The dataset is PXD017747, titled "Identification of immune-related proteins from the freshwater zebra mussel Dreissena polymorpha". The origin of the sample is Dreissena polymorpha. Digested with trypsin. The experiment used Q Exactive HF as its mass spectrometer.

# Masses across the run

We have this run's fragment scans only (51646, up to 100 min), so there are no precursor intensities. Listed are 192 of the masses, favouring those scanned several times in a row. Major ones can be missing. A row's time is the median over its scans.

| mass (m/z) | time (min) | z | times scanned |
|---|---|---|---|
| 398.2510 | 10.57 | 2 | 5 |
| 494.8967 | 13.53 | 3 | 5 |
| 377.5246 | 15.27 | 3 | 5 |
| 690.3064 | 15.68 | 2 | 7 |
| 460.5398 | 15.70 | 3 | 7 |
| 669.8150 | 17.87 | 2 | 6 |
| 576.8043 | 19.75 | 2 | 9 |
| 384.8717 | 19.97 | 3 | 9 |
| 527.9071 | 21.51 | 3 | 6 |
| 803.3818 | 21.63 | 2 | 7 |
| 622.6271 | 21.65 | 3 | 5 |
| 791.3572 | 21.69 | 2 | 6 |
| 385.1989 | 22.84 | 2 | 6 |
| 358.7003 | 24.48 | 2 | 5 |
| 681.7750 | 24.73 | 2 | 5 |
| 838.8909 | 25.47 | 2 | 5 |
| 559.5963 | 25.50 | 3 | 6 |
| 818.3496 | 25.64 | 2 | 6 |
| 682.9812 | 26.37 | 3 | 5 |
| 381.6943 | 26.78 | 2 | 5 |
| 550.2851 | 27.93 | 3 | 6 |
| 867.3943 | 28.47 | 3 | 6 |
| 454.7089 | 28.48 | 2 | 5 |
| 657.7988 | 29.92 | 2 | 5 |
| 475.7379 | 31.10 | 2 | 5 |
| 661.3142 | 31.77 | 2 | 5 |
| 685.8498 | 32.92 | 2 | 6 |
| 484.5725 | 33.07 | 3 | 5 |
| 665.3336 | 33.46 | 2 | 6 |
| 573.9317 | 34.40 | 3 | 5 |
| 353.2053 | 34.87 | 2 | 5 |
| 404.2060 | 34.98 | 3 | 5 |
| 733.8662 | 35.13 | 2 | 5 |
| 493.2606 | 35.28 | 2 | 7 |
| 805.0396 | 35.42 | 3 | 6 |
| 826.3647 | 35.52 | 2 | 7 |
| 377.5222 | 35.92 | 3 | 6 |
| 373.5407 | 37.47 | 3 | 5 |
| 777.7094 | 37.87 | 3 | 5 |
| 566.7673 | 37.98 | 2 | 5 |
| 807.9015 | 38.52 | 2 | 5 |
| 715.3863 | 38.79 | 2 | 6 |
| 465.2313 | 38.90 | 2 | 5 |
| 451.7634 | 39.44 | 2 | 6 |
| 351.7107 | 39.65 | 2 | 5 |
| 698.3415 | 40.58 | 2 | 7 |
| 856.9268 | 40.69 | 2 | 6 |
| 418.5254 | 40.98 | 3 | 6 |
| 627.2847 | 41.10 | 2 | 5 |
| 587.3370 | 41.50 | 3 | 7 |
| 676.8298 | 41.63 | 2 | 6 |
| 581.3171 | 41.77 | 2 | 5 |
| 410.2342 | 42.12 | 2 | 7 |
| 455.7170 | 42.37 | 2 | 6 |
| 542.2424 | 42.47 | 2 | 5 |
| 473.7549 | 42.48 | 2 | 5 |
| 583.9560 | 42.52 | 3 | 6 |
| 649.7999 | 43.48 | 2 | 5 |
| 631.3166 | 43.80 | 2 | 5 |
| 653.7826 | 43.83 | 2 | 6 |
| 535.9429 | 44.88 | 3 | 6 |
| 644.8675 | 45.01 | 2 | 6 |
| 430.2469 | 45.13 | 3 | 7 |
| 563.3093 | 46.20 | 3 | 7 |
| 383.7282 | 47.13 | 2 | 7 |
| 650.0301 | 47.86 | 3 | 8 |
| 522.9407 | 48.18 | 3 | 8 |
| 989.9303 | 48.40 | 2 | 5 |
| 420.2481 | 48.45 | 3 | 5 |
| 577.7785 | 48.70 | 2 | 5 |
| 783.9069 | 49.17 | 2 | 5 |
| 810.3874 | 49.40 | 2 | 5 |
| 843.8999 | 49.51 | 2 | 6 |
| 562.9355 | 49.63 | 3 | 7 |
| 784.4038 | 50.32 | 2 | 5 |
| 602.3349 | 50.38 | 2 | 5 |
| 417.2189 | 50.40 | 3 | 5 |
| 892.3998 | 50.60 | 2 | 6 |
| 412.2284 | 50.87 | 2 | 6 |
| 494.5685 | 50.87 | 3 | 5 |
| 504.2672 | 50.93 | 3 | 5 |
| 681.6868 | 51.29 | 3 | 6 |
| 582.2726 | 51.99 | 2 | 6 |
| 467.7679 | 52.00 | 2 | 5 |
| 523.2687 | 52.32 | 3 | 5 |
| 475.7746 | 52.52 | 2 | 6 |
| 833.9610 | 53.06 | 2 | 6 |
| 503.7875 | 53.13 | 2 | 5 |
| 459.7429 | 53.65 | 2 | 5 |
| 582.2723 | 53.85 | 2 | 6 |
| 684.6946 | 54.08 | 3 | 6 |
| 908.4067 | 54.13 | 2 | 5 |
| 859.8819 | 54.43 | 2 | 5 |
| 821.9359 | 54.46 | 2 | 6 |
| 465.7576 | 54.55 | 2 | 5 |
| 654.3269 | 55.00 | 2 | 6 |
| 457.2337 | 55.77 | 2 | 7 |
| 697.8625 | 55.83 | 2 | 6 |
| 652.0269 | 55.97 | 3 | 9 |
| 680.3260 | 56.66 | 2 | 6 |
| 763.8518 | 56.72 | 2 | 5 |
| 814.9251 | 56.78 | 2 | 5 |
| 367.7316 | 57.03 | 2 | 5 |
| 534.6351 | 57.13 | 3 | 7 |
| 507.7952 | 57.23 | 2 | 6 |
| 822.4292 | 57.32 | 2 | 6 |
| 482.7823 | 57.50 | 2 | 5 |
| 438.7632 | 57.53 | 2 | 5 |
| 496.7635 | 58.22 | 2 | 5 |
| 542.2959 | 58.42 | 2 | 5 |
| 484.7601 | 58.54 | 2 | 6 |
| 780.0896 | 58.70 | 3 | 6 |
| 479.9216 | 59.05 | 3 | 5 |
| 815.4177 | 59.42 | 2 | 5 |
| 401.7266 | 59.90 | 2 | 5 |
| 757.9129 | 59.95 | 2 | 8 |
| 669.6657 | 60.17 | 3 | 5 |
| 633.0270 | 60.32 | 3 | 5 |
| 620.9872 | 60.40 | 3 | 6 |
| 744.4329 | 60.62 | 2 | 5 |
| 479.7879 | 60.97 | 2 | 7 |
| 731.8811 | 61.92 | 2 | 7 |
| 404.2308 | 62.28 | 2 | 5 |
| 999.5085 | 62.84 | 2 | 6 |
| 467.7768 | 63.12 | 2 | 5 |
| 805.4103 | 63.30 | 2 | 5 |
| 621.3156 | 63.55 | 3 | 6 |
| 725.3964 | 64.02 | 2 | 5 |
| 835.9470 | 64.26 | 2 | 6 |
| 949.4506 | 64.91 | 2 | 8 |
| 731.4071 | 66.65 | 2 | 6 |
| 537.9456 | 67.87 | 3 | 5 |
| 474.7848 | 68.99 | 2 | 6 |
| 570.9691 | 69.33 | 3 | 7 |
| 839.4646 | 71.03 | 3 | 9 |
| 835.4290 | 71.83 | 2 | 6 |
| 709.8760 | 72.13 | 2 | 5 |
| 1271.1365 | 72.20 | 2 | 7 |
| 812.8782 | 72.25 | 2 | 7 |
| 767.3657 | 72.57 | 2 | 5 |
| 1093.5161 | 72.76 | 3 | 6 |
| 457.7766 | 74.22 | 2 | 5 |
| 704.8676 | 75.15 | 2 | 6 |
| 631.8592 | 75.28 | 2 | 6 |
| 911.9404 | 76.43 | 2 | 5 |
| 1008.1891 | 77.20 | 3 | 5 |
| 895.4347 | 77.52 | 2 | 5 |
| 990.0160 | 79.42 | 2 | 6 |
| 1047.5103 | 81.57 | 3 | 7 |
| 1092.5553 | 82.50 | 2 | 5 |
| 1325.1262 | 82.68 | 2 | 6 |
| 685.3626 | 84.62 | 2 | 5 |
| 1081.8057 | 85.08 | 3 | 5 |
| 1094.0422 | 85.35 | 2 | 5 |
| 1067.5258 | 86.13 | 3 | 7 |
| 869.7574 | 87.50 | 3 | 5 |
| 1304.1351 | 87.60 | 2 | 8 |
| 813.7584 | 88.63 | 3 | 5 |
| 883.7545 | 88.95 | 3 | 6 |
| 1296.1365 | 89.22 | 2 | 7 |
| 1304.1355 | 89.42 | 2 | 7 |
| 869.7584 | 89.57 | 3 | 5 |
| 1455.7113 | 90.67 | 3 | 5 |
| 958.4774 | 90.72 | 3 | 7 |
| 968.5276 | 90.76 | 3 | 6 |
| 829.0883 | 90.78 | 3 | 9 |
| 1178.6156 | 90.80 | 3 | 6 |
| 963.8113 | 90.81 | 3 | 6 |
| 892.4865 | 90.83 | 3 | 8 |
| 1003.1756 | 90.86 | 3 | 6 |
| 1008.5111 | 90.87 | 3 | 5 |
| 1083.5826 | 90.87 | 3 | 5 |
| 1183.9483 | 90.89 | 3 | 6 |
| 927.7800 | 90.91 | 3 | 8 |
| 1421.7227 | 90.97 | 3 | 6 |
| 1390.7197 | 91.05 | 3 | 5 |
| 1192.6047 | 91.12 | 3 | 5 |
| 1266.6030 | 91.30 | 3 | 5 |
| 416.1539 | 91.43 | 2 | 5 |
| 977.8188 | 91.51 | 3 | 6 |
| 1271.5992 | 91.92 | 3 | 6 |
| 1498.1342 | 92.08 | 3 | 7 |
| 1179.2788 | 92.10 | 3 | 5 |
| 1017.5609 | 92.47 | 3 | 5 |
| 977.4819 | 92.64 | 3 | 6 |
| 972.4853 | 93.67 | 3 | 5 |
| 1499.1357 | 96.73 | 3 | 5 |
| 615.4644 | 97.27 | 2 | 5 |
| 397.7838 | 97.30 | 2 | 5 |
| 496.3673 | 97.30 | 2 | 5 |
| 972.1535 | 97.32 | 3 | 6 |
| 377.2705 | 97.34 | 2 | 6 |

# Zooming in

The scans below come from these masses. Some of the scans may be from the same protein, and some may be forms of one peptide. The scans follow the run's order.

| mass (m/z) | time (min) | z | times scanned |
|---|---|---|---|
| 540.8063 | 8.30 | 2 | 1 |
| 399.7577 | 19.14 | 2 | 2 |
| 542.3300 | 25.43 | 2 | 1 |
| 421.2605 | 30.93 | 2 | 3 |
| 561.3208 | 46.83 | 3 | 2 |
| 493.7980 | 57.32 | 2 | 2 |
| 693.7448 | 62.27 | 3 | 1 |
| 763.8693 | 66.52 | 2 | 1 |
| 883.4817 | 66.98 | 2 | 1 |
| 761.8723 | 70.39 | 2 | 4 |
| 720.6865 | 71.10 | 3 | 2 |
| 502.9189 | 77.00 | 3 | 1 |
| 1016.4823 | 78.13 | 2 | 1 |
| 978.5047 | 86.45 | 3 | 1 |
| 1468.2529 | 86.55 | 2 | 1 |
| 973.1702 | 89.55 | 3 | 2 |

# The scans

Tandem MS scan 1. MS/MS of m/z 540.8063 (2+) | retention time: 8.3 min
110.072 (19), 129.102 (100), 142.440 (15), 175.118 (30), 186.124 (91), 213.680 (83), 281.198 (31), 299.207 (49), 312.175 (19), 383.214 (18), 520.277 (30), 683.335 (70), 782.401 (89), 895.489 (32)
Peak identities:
b2	186.12
y6	782.40
y5	683.34
b3	299.21
y7	895.49
b3-H2O	281.20
y1	175.12
y4	520.28
immonium H	110.07
y2	312.18
y3	383.21
Candidate sequences:
1. GKIVYHAHR: near certain

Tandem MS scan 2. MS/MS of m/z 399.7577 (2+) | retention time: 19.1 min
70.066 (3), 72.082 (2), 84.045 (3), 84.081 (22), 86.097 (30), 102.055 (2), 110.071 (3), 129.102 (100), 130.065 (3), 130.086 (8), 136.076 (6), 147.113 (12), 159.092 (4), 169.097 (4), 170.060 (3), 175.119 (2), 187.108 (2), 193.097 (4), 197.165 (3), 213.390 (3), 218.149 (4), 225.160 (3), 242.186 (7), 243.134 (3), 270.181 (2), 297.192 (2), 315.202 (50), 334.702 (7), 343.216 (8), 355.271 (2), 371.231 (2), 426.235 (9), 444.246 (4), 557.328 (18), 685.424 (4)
Peak identities:
y1-H2O	129.10
y3	315.20
immonium L/I	86.10
immonium K-NH3	84.08
y5	557.33
y1	147.11
y4-H2O	426.24
y6^2	343.22
y1-NH3	130.09
b2	242.19
y6-NH3^2	334.70
y2	218.15
int PA	169.10
y6	685.42
y4	444.25
immonium P	70.07
immonium E-H2O	84.05
b2-NH3	225.16
int IE	243.13
y3-H2O	297.19
int KIE	371.23
immonium E	102.06
b3	355.27
Candidate sequences:
1. LKIEPAK: near certain

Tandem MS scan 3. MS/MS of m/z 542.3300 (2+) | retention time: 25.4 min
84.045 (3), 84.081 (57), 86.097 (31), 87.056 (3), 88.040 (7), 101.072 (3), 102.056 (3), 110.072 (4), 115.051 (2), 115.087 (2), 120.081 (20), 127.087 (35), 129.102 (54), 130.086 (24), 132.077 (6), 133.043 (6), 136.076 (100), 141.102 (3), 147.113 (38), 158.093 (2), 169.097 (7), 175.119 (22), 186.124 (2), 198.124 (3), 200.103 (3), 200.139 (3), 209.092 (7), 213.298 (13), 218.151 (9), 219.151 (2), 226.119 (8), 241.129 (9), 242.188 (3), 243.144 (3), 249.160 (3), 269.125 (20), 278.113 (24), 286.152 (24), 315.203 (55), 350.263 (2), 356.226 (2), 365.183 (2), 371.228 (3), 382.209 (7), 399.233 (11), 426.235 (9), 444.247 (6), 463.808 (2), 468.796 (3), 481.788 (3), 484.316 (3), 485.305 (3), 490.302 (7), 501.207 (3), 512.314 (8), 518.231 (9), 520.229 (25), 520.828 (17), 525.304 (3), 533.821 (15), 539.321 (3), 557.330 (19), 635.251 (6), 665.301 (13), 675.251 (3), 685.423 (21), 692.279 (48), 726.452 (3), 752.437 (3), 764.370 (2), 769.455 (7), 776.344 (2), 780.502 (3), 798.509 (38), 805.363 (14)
Relative to scan 2, the neutral mass is about 285.14 Da heavier. The peaks in common include scan 2's y1, y2, y3, y4, y5 and y6.
Peak identities:
immonium K-NH3	84.08
y3	315.20
y1-H2O	129.10
y7	798.51
y1	147.11
immonium L/I	86.10
y1-NH3	130.09
b2	286.15
y6	685.42
b2-NH3	269.13
y5	557.33
precursor-NH3^2	533.82
b3	399.23
y4-H2O	426.24
y2	218.15
b3-NH3	382.21
b6	769.46
y4	444.25
b6-NH3	752.44
a1	87.06
int LKIE	484.32
y2-H2O	200.14
y8^2	485.31
int KIE	371.23
immonium E-H2O	84.05
immonium E	102.06
y5-H2O	539.32
y7-H2O	780.50
y2+i	219.15
Candidate sequences:
1. NK[Carbamyl]LKIEPAK: very likely

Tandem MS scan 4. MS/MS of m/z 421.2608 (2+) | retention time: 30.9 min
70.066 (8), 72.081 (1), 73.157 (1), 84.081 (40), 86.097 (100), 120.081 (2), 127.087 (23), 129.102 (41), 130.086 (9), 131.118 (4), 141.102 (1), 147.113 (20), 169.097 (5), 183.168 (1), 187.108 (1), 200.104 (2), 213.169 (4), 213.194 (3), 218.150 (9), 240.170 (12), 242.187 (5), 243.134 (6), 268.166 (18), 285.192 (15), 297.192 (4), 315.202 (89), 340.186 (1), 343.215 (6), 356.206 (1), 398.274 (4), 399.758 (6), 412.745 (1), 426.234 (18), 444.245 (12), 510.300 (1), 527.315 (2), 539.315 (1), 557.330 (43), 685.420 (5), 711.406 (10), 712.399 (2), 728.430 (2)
Against scan 2, the neutral mass is about 43.01 Da heavier. Shared peaks include that scan's y1, y2, y3, y4 and y5. Shifted by that mass: that scan's b2 to 285.19, b3 to 398.27, y6 to 728.43.
Peak identities:
immonium L/I	86.10
y3	315.20
y5	557.33
y1-H2O	129.10
immonium K-NH3	84.08
y1	147.11
y4-H2O	426.23
b2-NH3	268.17
b2	285.19
y4	444.25
y6-NH3	711.41
y1-NH3	130.09
y2	218.15
immonium P	70.07
int IE	243.13
int PA	169.10
y3-H2O	297.19
b3	398.27
b4	527.32
y6	728.43
int PA-CO	141.10
precursor-NH3^2	412.75
y6-NH3^2	356.21
y5-H2O	539.32
int IEP	340.19
Candidate sequences:
1. LK[Carbamyl]IEPAK: likely
2. [Carbamyl]-LKIEPAK: long shot

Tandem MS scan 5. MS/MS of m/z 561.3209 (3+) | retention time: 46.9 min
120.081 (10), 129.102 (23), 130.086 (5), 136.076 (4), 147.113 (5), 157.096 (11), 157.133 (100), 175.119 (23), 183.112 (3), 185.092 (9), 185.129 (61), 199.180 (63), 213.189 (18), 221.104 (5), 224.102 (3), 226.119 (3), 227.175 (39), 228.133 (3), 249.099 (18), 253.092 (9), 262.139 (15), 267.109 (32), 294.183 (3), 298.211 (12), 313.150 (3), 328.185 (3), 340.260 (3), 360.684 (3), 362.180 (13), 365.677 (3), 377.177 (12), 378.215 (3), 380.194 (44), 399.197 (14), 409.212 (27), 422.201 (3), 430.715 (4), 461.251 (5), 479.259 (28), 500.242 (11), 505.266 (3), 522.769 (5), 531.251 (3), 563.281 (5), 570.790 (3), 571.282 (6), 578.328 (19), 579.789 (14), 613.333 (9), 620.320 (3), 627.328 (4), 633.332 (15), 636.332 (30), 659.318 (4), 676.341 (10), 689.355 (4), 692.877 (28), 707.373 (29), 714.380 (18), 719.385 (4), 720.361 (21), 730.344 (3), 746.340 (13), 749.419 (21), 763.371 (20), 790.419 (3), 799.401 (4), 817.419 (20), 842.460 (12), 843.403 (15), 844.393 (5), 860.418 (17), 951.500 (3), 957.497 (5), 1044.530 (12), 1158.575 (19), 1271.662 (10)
Peak identities:
a2	157.13
int LL-CO	199.18
b2	185.13
int LL	227.18
y11^2	636.33
y12^2	692.88
y8^2	479.26
y1-H2O	129.10
y13^2	749.42
y10	1158.58
y6	714.38
y2	262.14
y3	399.20
y10^2	579.79
b3	298.21
y9	1044.53
y7	842.46
y4	500.24
y11	1271.66
int HD	253.09
y5	613.33
y10-NH3^2	571.28
y8	957.50
y1-NH3	130.09
y1	147.11
y9^2	522.77
y11-H2O^2	627.33
int LN	228.13
y10-H2O^2	570.79
int LLL	340.26
Candidate sequences:
1. ALLLLNSDKTLTHDK: near certain

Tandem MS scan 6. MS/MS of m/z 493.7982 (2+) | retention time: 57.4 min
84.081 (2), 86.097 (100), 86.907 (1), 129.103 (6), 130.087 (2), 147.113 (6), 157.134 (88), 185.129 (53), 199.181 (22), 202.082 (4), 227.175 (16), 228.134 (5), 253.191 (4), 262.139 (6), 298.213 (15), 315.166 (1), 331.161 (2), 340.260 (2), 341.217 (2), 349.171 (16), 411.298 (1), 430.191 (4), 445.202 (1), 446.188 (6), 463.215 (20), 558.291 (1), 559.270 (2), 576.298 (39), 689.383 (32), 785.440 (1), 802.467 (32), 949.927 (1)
Relative to scan 5, the neutral mass is about 695.36 Da lighter. Recurring here: that scan's b2, b3, y1 and y2. Moved by the same mass: that scan's y9 to 349.17 (y3 here), y10 to 463.22 (y4 here), y11 to 576.30 (y5 here).
Peak identities:
immonium L/I	86.10
a2	157.13
b2	185.13
y5	576.30
y7	802.47
y6	689.38
int LL-CO	199.18
y4	463.22
int LL	227.18
y3	349.17
b3	298.21
y1-H2O	129.10
y1	147.11
y2	262.14
y4-NH3	446.19
int LN	228.13
int NS	202.08
int LNSD	430.19
int LLN	341.22
immonium K-NH3	84.08
y1-NH3	130.09
y5-NH3	559.27
int LLL	340.26
y3-H2O	331.16
y4-H2O	445.20
b4	411.30
int LNS	315.17
y7-NH3	785.44
y5-H2O	558.29
Candidate sequences:
1. ALLLLNSDK: near certain

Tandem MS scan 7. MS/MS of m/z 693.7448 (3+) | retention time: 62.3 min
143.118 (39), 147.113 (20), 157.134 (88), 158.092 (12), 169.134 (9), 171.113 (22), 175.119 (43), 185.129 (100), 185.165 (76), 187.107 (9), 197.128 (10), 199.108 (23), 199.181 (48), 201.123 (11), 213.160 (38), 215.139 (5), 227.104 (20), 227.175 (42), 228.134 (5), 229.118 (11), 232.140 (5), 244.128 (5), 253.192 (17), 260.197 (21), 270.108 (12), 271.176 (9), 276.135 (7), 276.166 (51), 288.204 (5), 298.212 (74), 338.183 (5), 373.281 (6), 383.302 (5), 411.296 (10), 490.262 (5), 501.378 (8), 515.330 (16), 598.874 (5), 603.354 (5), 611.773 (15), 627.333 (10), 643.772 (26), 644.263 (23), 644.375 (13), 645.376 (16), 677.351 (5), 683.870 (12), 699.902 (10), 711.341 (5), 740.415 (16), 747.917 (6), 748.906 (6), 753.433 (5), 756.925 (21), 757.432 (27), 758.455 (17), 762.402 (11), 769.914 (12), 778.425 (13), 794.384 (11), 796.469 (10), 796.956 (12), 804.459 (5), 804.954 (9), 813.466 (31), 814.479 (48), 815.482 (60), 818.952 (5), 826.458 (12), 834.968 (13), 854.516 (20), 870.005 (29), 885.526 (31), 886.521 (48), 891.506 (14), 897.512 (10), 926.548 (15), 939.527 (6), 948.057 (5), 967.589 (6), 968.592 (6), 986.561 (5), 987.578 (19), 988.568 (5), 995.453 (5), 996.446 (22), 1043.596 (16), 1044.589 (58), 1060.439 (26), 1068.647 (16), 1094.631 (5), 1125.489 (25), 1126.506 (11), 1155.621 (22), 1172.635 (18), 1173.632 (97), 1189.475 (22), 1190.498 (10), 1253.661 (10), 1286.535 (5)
Peak identities: no assignments
Candidate sequences: no confident match

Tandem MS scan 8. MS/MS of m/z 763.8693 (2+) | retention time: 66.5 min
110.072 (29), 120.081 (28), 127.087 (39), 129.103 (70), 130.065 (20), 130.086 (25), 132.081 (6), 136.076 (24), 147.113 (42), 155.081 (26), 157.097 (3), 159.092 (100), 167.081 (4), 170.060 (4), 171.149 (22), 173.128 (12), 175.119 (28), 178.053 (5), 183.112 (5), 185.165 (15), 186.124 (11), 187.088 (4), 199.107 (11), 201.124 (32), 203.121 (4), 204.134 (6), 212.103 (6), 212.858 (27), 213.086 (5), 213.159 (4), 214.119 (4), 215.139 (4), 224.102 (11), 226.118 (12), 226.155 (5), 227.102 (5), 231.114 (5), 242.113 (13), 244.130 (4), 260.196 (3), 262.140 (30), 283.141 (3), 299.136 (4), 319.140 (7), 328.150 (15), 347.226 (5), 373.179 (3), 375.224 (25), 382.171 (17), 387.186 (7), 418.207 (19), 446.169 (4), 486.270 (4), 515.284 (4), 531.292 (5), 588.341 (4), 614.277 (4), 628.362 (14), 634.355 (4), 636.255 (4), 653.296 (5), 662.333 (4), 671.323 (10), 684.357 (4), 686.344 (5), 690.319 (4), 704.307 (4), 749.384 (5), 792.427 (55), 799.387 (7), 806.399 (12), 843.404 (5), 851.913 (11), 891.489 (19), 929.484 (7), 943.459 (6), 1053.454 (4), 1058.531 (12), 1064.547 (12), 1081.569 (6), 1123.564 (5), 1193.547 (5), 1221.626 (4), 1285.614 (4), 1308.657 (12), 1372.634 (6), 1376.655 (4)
Peak identities:
immonium W	159.09
y1-H2O	129.10
y7	792.43
y1	147.11
a2	127.09
y2	262.14
immonium F	120.08
b2	155.08
y3	375.22
y1-NH3	130.09
y8	891.49
int VGFN	418.21
b5-CH4SO	382.17
int VI-CO	185.17
b3	242.11
y9-NH3	1064.55
y12-CH4SO	1308.66
b3-H2O	224.10
int GFN	319.14
y9	1081.57
b10	1053.45
y2-H2O	244.13
y11	1285.61
y11-CH4SO	1221.63
y5	588.34
int VI	213.16
b5	446.17
b4	299.14
a3	214.12
int VG	157.10
Candidate sequences:
1. GPSGM[Oxidation]W[Trp->Kynurenin]VGFNVIDK: very likely

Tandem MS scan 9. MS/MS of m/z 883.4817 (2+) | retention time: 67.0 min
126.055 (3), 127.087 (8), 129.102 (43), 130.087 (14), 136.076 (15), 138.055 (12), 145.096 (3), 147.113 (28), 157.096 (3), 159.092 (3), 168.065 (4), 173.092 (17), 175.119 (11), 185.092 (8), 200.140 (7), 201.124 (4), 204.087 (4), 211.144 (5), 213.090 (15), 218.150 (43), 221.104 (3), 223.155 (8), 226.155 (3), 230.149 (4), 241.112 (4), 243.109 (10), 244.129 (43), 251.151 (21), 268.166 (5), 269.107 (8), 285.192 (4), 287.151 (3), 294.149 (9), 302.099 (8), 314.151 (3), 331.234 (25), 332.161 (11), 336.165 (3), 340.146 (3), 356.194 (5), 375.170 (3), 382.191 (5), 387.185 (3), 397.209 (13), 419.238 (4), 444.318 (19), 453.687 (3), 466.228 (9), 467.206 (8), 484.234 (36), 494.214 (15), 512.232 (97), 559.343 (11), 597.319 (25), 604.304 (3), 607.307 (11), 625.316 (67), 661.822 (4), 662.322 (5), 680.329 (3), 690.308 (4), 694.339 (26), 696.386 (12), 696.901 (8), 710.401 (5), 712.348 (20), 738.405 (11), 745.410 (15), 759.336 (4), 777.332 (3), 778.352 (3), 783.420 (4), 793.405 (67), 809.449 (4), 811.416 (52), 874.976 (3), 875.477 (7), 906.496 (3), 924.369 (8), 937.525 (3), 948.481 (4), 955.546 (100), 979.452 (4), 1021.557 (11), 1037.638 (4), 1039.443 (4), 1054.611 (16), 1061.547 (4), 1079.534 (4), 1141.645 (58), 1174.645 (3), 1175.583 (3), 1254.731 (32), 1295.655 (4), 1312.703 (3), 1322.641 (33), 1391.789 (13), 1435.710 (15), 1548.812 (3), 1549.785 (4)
Peak identities:
y9	955.55
b5	512.23
b8-H2O	793.41
b6	625.32
y11	1141.65
b8	811.42
y2	218.15
y1-H2O	129.10
b3	244.13
a5	484.23
b13	1322.64
y12	1254.73
y1	147.11
b7-H2O	694.34
a6	597.32
y3	331.23
int HL	251.15
b7	712.35
y4	444.32
b2	173.09
y10	1054.61
y7	745.41
b5-H2O	494.21
b14	1435.71
y1-NH3	130.09
y13	1391.79
b8-H2O^2	397.21
y5	559.34
b6-H2O	607.31
b10	1021.56
int GED	302.10
int MH	269.11
int HL-CO	223.16
y2-H2O	200.14
precursor-NH3^2+i	875.48
int PLG	268.17
int MHL	382.19
b13^2+i	662.32
int PL	211.14
b13^2	661.82
y2-NH3	201.12
int MH-CO	241.11
a8	783.42
precursor-NH3^2	874.98
int AMH	340.15
b12^2	604.30
b15	1548.81
a2	145.10
b4	375.17
Candidate sequences:
1. TAAMHLSVPLGEDIIAK: near certain

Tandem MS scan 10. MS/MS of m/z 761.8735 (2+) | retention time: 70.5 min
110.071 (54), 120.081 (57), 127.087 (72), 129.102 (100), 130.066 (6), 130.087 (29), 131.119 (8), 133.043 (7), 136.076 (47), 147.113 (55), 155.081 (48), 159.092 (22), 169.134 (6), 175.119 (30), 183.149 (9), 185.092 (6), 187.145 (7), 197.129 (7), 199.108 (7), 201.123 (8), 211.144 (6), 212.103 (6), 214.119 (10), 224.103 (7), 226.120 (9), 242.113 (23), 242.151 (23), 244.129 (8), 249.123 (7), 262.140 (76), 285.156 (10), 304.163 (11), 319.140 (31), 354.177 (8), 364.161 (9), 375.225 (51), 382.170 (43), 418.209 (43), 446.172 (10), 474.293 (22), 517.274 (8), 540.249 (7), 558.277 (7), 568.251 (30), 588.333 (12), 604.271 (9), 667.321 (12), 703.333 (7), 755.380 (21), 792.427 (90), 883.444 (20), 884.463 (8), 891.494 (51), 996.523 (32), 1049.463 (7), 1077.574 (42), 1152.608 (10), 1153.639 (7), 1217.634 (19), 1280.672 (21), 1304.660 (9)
Relative to scan 8, the neutral mass is about 3.99 Da lighter. Shared peaks include scan 8's b3, b5, y1, y2, y3, y5, y7 and y8. Shifted by that mass: scan 8's b10 to 1049.46, y9 to 1077.57.
Peak identities:
y1-H2O	129.10
y7	792.43
y2	262.14
a2	127.09
immonium F	120.08
y1	147.11
y8	891.49
y3	375.23
b2	155.08
b5-CH4SO	382.17
int VGFN	418.21
y9	1077.57
int GFN	319.14
b6-CH4SO	568.25
y1-NH3	130.09
b3	242.11
immonium W	159.09
y4	474.29
y11-CH4SO	1217.63
y5	588.33
b7-CH4SO	667.32
a3	214.12
b5	446.17
y12-CH4SO	1304.66
y2-H2O	244.13
b10	1049.46
b3-H2O	224.10
int PS	185.09
Candidate sequences:
1. GPSGM[Oxidation]WVGFNVIDK: near certain

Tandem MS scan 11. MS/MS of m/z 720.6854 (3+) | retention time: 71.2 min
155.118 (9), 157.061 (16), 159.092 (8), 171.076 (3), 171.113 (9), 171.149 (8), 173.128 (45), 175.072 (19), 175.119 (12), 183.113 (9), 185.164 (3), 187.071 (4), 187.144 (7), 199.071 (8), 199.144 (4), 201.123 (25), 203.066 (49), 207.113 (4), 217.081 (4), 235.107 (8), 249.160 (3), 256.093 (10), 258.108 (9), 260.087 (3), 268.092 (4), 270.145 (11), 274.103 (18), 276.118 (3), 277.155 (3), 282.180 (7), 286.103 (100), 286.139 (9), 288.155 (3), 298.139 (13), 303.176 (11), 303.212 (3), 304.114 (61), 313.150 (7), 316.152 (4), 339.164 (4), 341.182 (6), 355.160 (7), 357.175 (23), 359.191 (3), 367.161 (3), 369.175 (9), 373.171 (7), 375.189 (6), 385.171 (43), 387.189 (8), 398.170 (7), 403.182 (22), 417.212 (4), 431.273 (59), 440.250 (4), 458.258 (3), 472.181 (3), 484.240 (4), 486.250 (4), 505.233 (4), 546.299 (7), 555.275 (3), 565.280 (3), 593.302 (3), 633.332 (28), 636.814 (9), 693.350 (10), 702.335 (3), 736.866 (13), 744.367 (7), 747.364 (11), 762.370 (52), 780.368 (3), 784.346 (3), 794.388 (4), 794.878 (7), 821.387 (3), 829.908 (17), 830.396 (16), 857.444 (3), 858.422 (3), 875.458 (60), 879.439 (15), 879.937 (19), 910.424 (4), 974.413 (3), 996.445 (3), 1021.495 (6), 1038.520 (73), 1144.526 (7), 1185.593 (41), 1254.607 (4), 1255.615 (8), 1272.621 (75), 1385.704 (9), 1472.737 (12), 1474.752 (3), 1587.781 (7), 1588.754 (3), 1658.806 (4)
Peak identities:
b3-H2O	286.10
y10	1272.62
y8	1038.52
b3	304.11
y7	875.46
y3	431.27
y6	762.37
b2	203.07
int TV-CO	173.13
b4-H2O	385.17
y9	1185.59
y5	633.33
int TV	201.12
b4	403.18
y15^2+i	879.94
a2	175.07
int ADS	274.10
y14^2	829.91
y15^2	879.44
int DTV-H2O	298.14
y12^2	736.87
y12	1472.74
int SLS-H2O	270.15
int ADS-H2O	256.09
y11^2	693.35
int VA	171.11
y11	1385.70
int TV-H2O	183.11
y10^2	636.81
int VAD	286.14
int SF	235.11
int DT-H2O	199.07
int VV-CO	171.15
int ADSL	387.19
y4	546.30
int VADS	373.17
y6-H2O	744.37
int SFY	398.17
y8-NH3	1021.50
a4	375.19
int SF-CO	207.11
int VV	199.14
y10-H2O	1254.61
b5-H2O	484.24
int DT	217.08
int AD	187.07
y13^2	794.39
y14	1658.81
int DTV	316.15
b6-H2O	555.28
a3	276.12
int YI-CO	249.16
y9^2	593.30
y2	303.21
int YI	277.16
y7-H2O	857.44
int SLS	288.16
y14-NH3^2	821.39
Candidate sequences:
1. SDTVVADSLSFYIESDQRK: near certain

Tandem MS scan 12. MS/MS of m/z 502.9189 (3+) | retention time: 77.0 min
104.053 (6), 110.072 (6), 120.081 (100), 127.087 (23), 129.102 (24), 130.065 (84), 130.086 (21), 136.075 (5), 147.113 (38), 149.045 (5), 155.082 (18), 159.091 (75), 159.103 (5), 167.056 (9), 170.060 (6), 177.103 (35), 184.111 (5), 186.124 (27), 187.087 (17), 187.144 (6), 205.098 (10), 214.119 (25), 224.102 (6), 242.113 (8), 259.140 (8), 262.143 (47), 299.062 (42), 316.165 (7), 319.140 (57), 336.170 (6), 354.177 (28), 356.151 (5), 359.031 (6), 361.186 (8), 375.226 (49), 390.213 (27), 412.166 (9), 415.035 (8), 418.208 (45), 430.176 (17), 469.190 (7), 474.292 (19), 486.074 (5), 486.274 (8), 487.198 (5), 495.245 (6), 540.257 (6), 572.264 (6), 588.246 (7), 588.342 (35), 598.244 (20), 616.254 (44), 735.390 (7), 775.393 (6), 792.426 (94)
Compared with scan 10, this peptide measures about 16.00 Da lighter. Shared peaks include scan 10's b2, b3, y1, y2, y3, y4 and y7. Moved by the same mass: scan 10's b5 to 430.18.
Peak identities:
immonium F	120.08
y7	792.43
immonium W	159.09
int GFN	319.14
y3	375.23
y2	262.14
int VGFN	418.21
b6	616.25
y1	147.11
int GF-CO	177.10
a3	214.12
y1-H2O	129.10
a2	127.09
y1-NH3	130.09
b6-H2O	598.24
y4	474.29
b2	155.08
b5	430.18
int GF	205.10
b5-H2O	412.17
int FNV	361.19
b3	242.11
immonium M	104.05
b3-H2O	224.10
y7-NH3	775.39
Candidate sequences:
1. GPSGMWVGFNVIDK: near certain

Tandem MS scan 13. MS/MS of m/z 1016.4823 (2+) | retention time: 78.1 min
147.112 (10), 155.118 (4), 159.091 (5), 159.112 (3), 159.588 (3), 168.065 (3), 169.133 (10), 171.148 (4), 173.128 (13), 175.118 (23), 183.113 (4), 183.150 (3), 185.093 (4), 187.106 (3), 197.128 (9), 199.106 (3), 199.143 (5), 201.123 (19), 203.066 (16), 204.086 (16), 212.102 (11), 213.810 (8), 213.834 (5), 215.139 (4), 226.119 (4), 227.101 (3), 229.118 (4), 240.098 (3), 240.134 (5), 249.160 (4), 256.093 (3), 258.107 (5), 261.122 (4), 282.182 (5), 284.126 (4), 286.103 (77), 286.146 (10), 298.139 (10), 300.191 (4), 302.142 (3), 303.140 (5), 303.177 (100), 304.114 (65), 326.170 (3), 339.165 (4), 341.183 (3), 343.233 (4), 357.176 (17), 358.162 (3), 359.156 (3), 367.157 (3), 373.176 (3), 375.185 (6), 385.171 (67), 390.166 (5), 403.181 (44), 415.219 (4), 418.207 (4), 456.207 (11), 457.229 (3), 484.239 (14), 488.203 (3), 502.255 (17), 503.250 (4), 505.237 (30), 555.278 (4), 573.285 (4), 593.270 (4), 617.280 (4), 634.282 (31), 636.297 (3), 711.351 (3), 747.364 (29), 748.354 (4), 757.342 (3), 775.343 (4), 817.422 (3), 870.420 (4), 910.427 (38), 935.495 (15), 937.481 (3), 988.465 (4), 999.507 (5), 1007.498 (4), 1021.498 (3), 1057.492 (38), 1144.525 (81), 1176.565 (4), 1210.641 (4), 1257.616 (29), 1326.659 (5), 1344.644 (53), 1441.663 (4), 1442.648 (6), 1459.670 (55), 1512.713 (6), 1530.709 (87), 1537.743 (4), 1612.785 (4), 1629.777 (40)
Relative to scan 11, the neutral mass is about 128.08 Da lighter. The peaks in common include scan 11's b2, b3 and b4. Moved by the same mass: that scan's y4 to 418.21 (y3 here), y5 to 505.24 (y4 here), y6 to 634.28 (y5 here), y7 to 747.36 (y6 here), y8 to 910.43 (y7 here).
Peak identities:
y2	303.18
y13	1530.71
y9	1144.53
b3-H2O	286.10
b4-H2O	385.17
b3	304.11
y12	1459.67
y11	1344.64
b4	403.18
y14	1629.78
y7	910.43
y8	1057.49
y5	634.28
y4	505.24
y10	1257.62
y6	747.36
y1	175.12
int TV	201.12
b5	502.26
b2	203.07
b5-H2O	484.24
int TV-CO	173.13
a4	375.19
y12-NH3	1442.65
int VV	199.14
int TVV-H2O	282.18
b6	573.29
b8	775.34
y12-H2O	1441.66
int TV-H2O	183.11
b9-H2O	870.42
int DTVV	415.22
int TVV	300.19
y3	418.21
int VV-CO	171.15
b6-H2O	555.28
b8-H2O	757.34
Candidate sequences:
1. SDTVVADSLSFYIESDQR: near certain

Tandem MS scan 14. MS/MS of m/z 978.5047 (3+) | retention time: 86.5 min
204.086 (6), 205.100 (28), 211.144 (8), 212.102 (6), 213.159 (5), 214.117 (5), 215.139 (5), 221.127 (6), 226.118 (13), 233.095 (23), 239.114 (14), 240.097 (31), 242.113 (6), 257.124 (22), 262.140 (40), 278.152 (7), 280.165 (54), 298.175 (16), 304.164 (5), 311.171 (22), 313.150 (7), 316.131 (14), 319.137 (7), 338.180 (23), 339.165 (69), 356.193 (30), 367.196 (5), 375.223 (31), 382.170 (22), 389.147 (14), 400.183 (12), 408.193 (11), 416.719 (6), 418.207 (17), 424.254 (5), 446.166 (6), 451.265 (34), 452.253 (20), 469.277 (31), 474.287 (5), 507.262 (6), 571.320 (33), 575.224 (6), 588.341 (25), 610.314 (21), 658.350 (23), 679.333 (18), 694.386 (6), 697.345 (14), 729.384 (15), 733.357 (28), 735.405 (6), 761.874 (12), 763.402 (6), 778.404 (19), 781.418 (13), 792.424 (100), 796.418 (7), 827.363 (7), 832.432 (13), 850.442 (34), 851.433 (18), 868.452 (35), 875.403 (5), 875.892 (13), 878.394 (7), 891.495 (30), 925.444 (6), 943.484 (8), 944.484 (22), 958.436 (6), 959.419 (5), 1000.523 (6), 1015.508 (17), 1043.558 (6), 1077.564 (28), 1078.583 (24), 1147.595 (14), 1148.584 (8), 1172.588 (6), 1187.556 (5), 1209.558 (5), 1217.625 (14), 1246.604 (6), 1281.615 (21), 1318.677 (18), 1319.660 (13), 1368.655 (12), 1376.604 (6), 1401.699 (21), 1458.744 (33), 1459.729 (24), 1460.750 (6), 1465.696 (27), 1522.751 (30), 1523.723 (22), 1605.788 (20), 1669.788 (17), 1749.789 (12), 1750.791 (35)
Relative to scan 10, the neutral mass is about 1410.76 Da heavier. The peaks in common include scan 10's y2, y3, y4, y5, y7, y8 and y9.
Peak identities:
y7	792.42
b3-NH3	339.17
int SPL-H2O	280.17
y2	262.14
b9	868.45
b4-H2O	451.27
b9-H2O	850.44
y14-CH4SO	1458.74
b4	469.28
y3	375.22
b2-NH3	240.10
y8	891.50
b3	356.19
y14	1522.75
y9	1077.56
y13^2	733.36
y13	1465.70
y5	588.34
b11	1078.58
b3-H2O	338.18
b2	257.12
y11	1281.62
b4-NH3	452.25
b9-NH3	851.43
int VGFN	418.21
y15	1669.79
int SPL	298.18
b12-H2O	1147.60
int PSGM[Oxidation]	389.15
b2-H2O	239.11
y11-CH4SO	1217.63
b8	781.42
int PGA	226.12
y12	1368.66
int PGASS	400.18
y14^2	761.87
int LP	211.14
b12-NH3	1148.58
int GFN	319.14
int PGAS	313.15
y6	735.41
int PSGM[Oxidation]W	575.22
b7	694.39
int GPS	242.11
b8-H2O	763.40
y4	474.29
int NV	214.12
int VFG	304.16
int VL	213.16
Candidate sequences:
1. QQVLPGASSPLSVFGPSGM[Oxidation]WVGFNVIDK: near certain

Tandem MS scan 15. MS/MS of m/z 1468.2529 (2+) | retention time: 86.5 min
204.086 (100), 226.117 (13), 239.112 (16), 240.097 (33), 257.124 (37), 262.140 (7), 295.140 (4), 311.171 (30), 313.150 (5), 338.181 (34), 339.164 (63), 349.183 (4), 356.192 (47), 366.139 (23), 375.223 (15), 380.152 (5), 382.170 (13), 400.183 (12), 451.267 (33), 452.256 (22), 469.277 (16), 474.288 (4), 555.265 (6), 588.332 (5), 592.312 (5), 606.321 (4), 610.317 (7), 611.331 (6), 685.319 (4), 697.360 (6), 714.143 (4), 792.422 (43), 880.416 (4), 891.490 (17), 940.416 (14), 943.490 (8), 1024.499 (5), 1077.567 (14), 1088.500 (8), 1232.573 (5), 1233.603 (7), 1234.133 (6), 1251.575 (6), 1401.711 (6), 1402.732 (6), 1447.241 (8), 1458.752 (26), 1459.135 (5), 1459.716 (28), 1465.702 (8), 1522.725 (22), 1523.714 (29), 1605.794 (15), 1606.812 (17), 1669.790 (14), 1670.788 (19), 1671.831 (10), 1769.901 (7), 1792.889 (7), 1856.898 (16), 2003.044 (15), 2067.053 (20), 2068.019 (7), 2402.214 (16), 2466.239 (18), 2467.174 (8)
Peak identities:
b3-NH3	339.16
b3	356.19
y7	792.42
b2	257.12
b3-H2O	338.18
b4-H2O	451.27
b2-NH3	240.10
precursor-NH3^2	1458.75
y14	1522.73
b4-NH3	452.26
y15+i	1670.79
y8	891.49
b4	469.28
b19	1856.90
b2-H2O	239.11
y3	375.22
y15-CH4SO	1605.79
y9	1077.57
y15	1669.79
int PGA	226.12
int PGASS	400.18
y13	1465.70
y2	262.14
y13-CH4SO	1401.71
int PGAS	313.15
y5	588.33
y19-H2O^2	1024.50
b6-NH3	606.32
y4	474.29
Candidate sequences:
1. QQVLPGASSPLSVFGPSGM[Oxidation]WVGFNVIDK isolated at M+2: very likely

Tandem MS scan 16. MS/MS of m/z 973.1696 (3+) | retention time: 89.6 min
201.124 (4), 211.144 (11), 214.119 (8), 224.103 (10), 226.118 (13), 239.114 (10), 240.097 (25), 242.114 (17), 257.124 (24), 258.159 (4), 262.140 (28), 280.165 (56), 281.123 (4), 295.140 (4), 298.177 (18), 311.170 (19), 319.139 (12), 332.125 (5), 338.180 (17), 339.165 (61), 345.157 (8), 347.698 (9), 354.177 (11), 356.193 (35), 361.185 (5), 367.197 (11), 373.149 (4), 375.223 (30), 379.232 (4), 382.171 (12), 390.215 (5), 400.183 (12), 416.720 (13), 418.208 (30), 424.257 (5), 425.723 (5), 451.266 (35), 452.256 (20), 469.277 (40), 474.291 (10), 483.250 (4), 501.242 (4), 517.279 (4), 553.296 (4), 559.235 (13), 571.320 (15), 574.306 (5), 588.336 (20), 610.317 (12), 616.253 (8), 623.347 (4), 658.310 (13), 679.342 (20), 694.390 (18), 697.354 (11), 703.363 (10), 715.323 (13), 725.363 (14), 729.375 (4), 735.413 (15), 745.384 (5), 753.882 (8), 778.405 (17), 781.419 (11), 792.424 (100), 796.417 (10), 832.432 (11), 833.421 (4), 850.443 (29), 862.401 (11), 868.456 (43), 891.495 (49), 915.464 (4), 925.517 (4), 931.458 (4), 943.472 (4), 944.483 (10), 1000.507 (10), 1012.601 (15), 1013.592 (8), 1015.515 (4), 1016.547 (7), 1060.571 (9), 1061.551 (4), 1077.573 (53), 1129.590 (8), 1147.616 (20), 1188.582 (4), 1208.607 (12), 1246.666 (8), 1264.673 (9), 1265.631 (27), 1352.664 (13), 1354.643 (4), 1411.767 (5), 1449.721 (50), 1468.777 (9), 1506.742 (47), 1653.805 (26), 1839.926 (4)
Relative to scan 14, this peptide measures about 16.01 Da lighter. Shared peaks include scan 14's y2, y3, y4, y5, y6, y7, y8 and y9. Moved by the same mass, divided by the ion's charge: scan 14's y11 to 1265.63, y12 to 1352.66, y13 to 1449.72, y13^2 to 725.36, y14 to 1506.74.
Peak identities:
y7	792.42
b3-NH3	339.17
int SPL-H2O	280.17
y9	1077.57
y13	1449.72
y8	891.50
y14	1506.74
b9	868.46
b4	469.28
b3	356.19
b4-H2O	451.27
y3	375.22
int VGFN	418.21
b9-H2O	850.44
y2	262.14
y11	1265.63
y15	1653.81
b2-NH3	240.10
b2	257.12
y5	588.34
b12-H2O	1147.62
b4-NH3	452.26
b7	694.39
int SPL	298.18
int GPS	242.11
b3-H2O	338.18
y6	735.41
y13^2	725.36
int PSGMW	559.24
y12	1352.66
int PGA	226.12
int PGASS	400.18
int GFN	319.14
y10	1208.61
b8	781.42
int LP	211.14
b2-H2O	239.11
int GPS-H2O	224.10
y4	474.29
b15	1468.78
b11-H2O	1060.57
int NV	214.12
b13-H2O	1246.67
y14^2	753.88
b14	1411.77
int FNV	361.19
b6	623.35
int LS	201.12
b11-NH3	1061.55
y17	1839.93
Candidate sequences:
1. QQVLPGASSPLSVFGPSGMWVGFNVIDK: near certain

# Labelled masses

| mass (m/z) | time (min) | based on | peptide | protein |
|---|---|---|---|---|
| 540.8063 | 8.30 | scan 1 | GKIVYHAHR | NTR domain-containing protein (A0A9D4E2J1) |
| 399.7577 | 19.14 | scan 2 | LKIEPAK | NTR domain-containing protein (A0A9D4E2J1) |
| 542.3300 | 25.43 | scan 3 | NK[Carbamyl]LKIEPAK | NTR domain-containing protein (A0A9D4E2J1) |
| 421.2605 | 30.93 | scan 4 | LK[Carbamyl]IEPAK (site uncertain) | NTR domain-containing protein (A0A9D4E2J1) |
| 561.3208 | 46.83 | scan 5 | ALLLLNSDKTLTHDK | NTR domain-containing protein (A0A9D4E2J1) |
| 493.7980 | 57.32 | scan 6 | ALLLLNSDK | NTR domain-containing protein (A0A9D4E2J1) |
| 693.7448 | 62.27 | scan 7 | unknown | - |
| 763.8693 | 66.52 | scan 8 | GPSGM[Oxidation]W[Trp->Kynurenin]VGFNVIDK | NTR domain-containing protein (A0A9D4E2J1) |
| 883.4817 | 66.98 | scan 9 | TAAMHLSVPLGEDIIAK | NTR domain-containing protein (A0A9D4E2J1) |
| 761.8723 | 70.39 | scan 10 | GPSGM[Oxidation]WVGFNVIDK | NTR domain-containing protein (A0A9D4E2J1) |
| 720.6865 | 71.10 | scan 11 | SDTVVADSLSFYIESDQRK | NTR domain-containing protein (A0A9D4E2J1) |
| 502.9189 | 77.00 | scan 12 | GPSGMWVGFNVIDK | NTR domain-containing protein (A0A9D4E2J1) |
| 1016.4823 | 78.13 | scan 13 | SDTVVADSLSFYIESDQR | NTR domain-containing protein (A0A9D4E2J1) |
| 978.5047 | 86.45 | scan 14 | QQVLPGASSPLSVFGPSGM[Oxidation]WVGFNVIDK | NTR domain-containing protein (A0A9D4E2J1) |
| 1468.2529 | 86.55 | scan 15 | QQVLPGASSPLSVFGPSGM[Oxidation]WVGFNVIDK isolated at M+2 | NTR domain-containing protein (A0A9D4E2J1) |
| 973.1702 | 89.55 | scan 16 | QQVLPGASSPLSVFGPSGMWVGFNVIDK | NTR domain-containing protein (A0A9D4E2J1) |

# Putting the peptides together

- Scans 1, 2, 3, 4, 5, 6, 8, 9, 10, 11, 12, 13, 14, 15 and 16: 10 peptides of NTR domain-containing protein (DPMN_172131, A0A9D4E2J1). These scans cover residues 497-522 and 538-608 of its 1747 residues.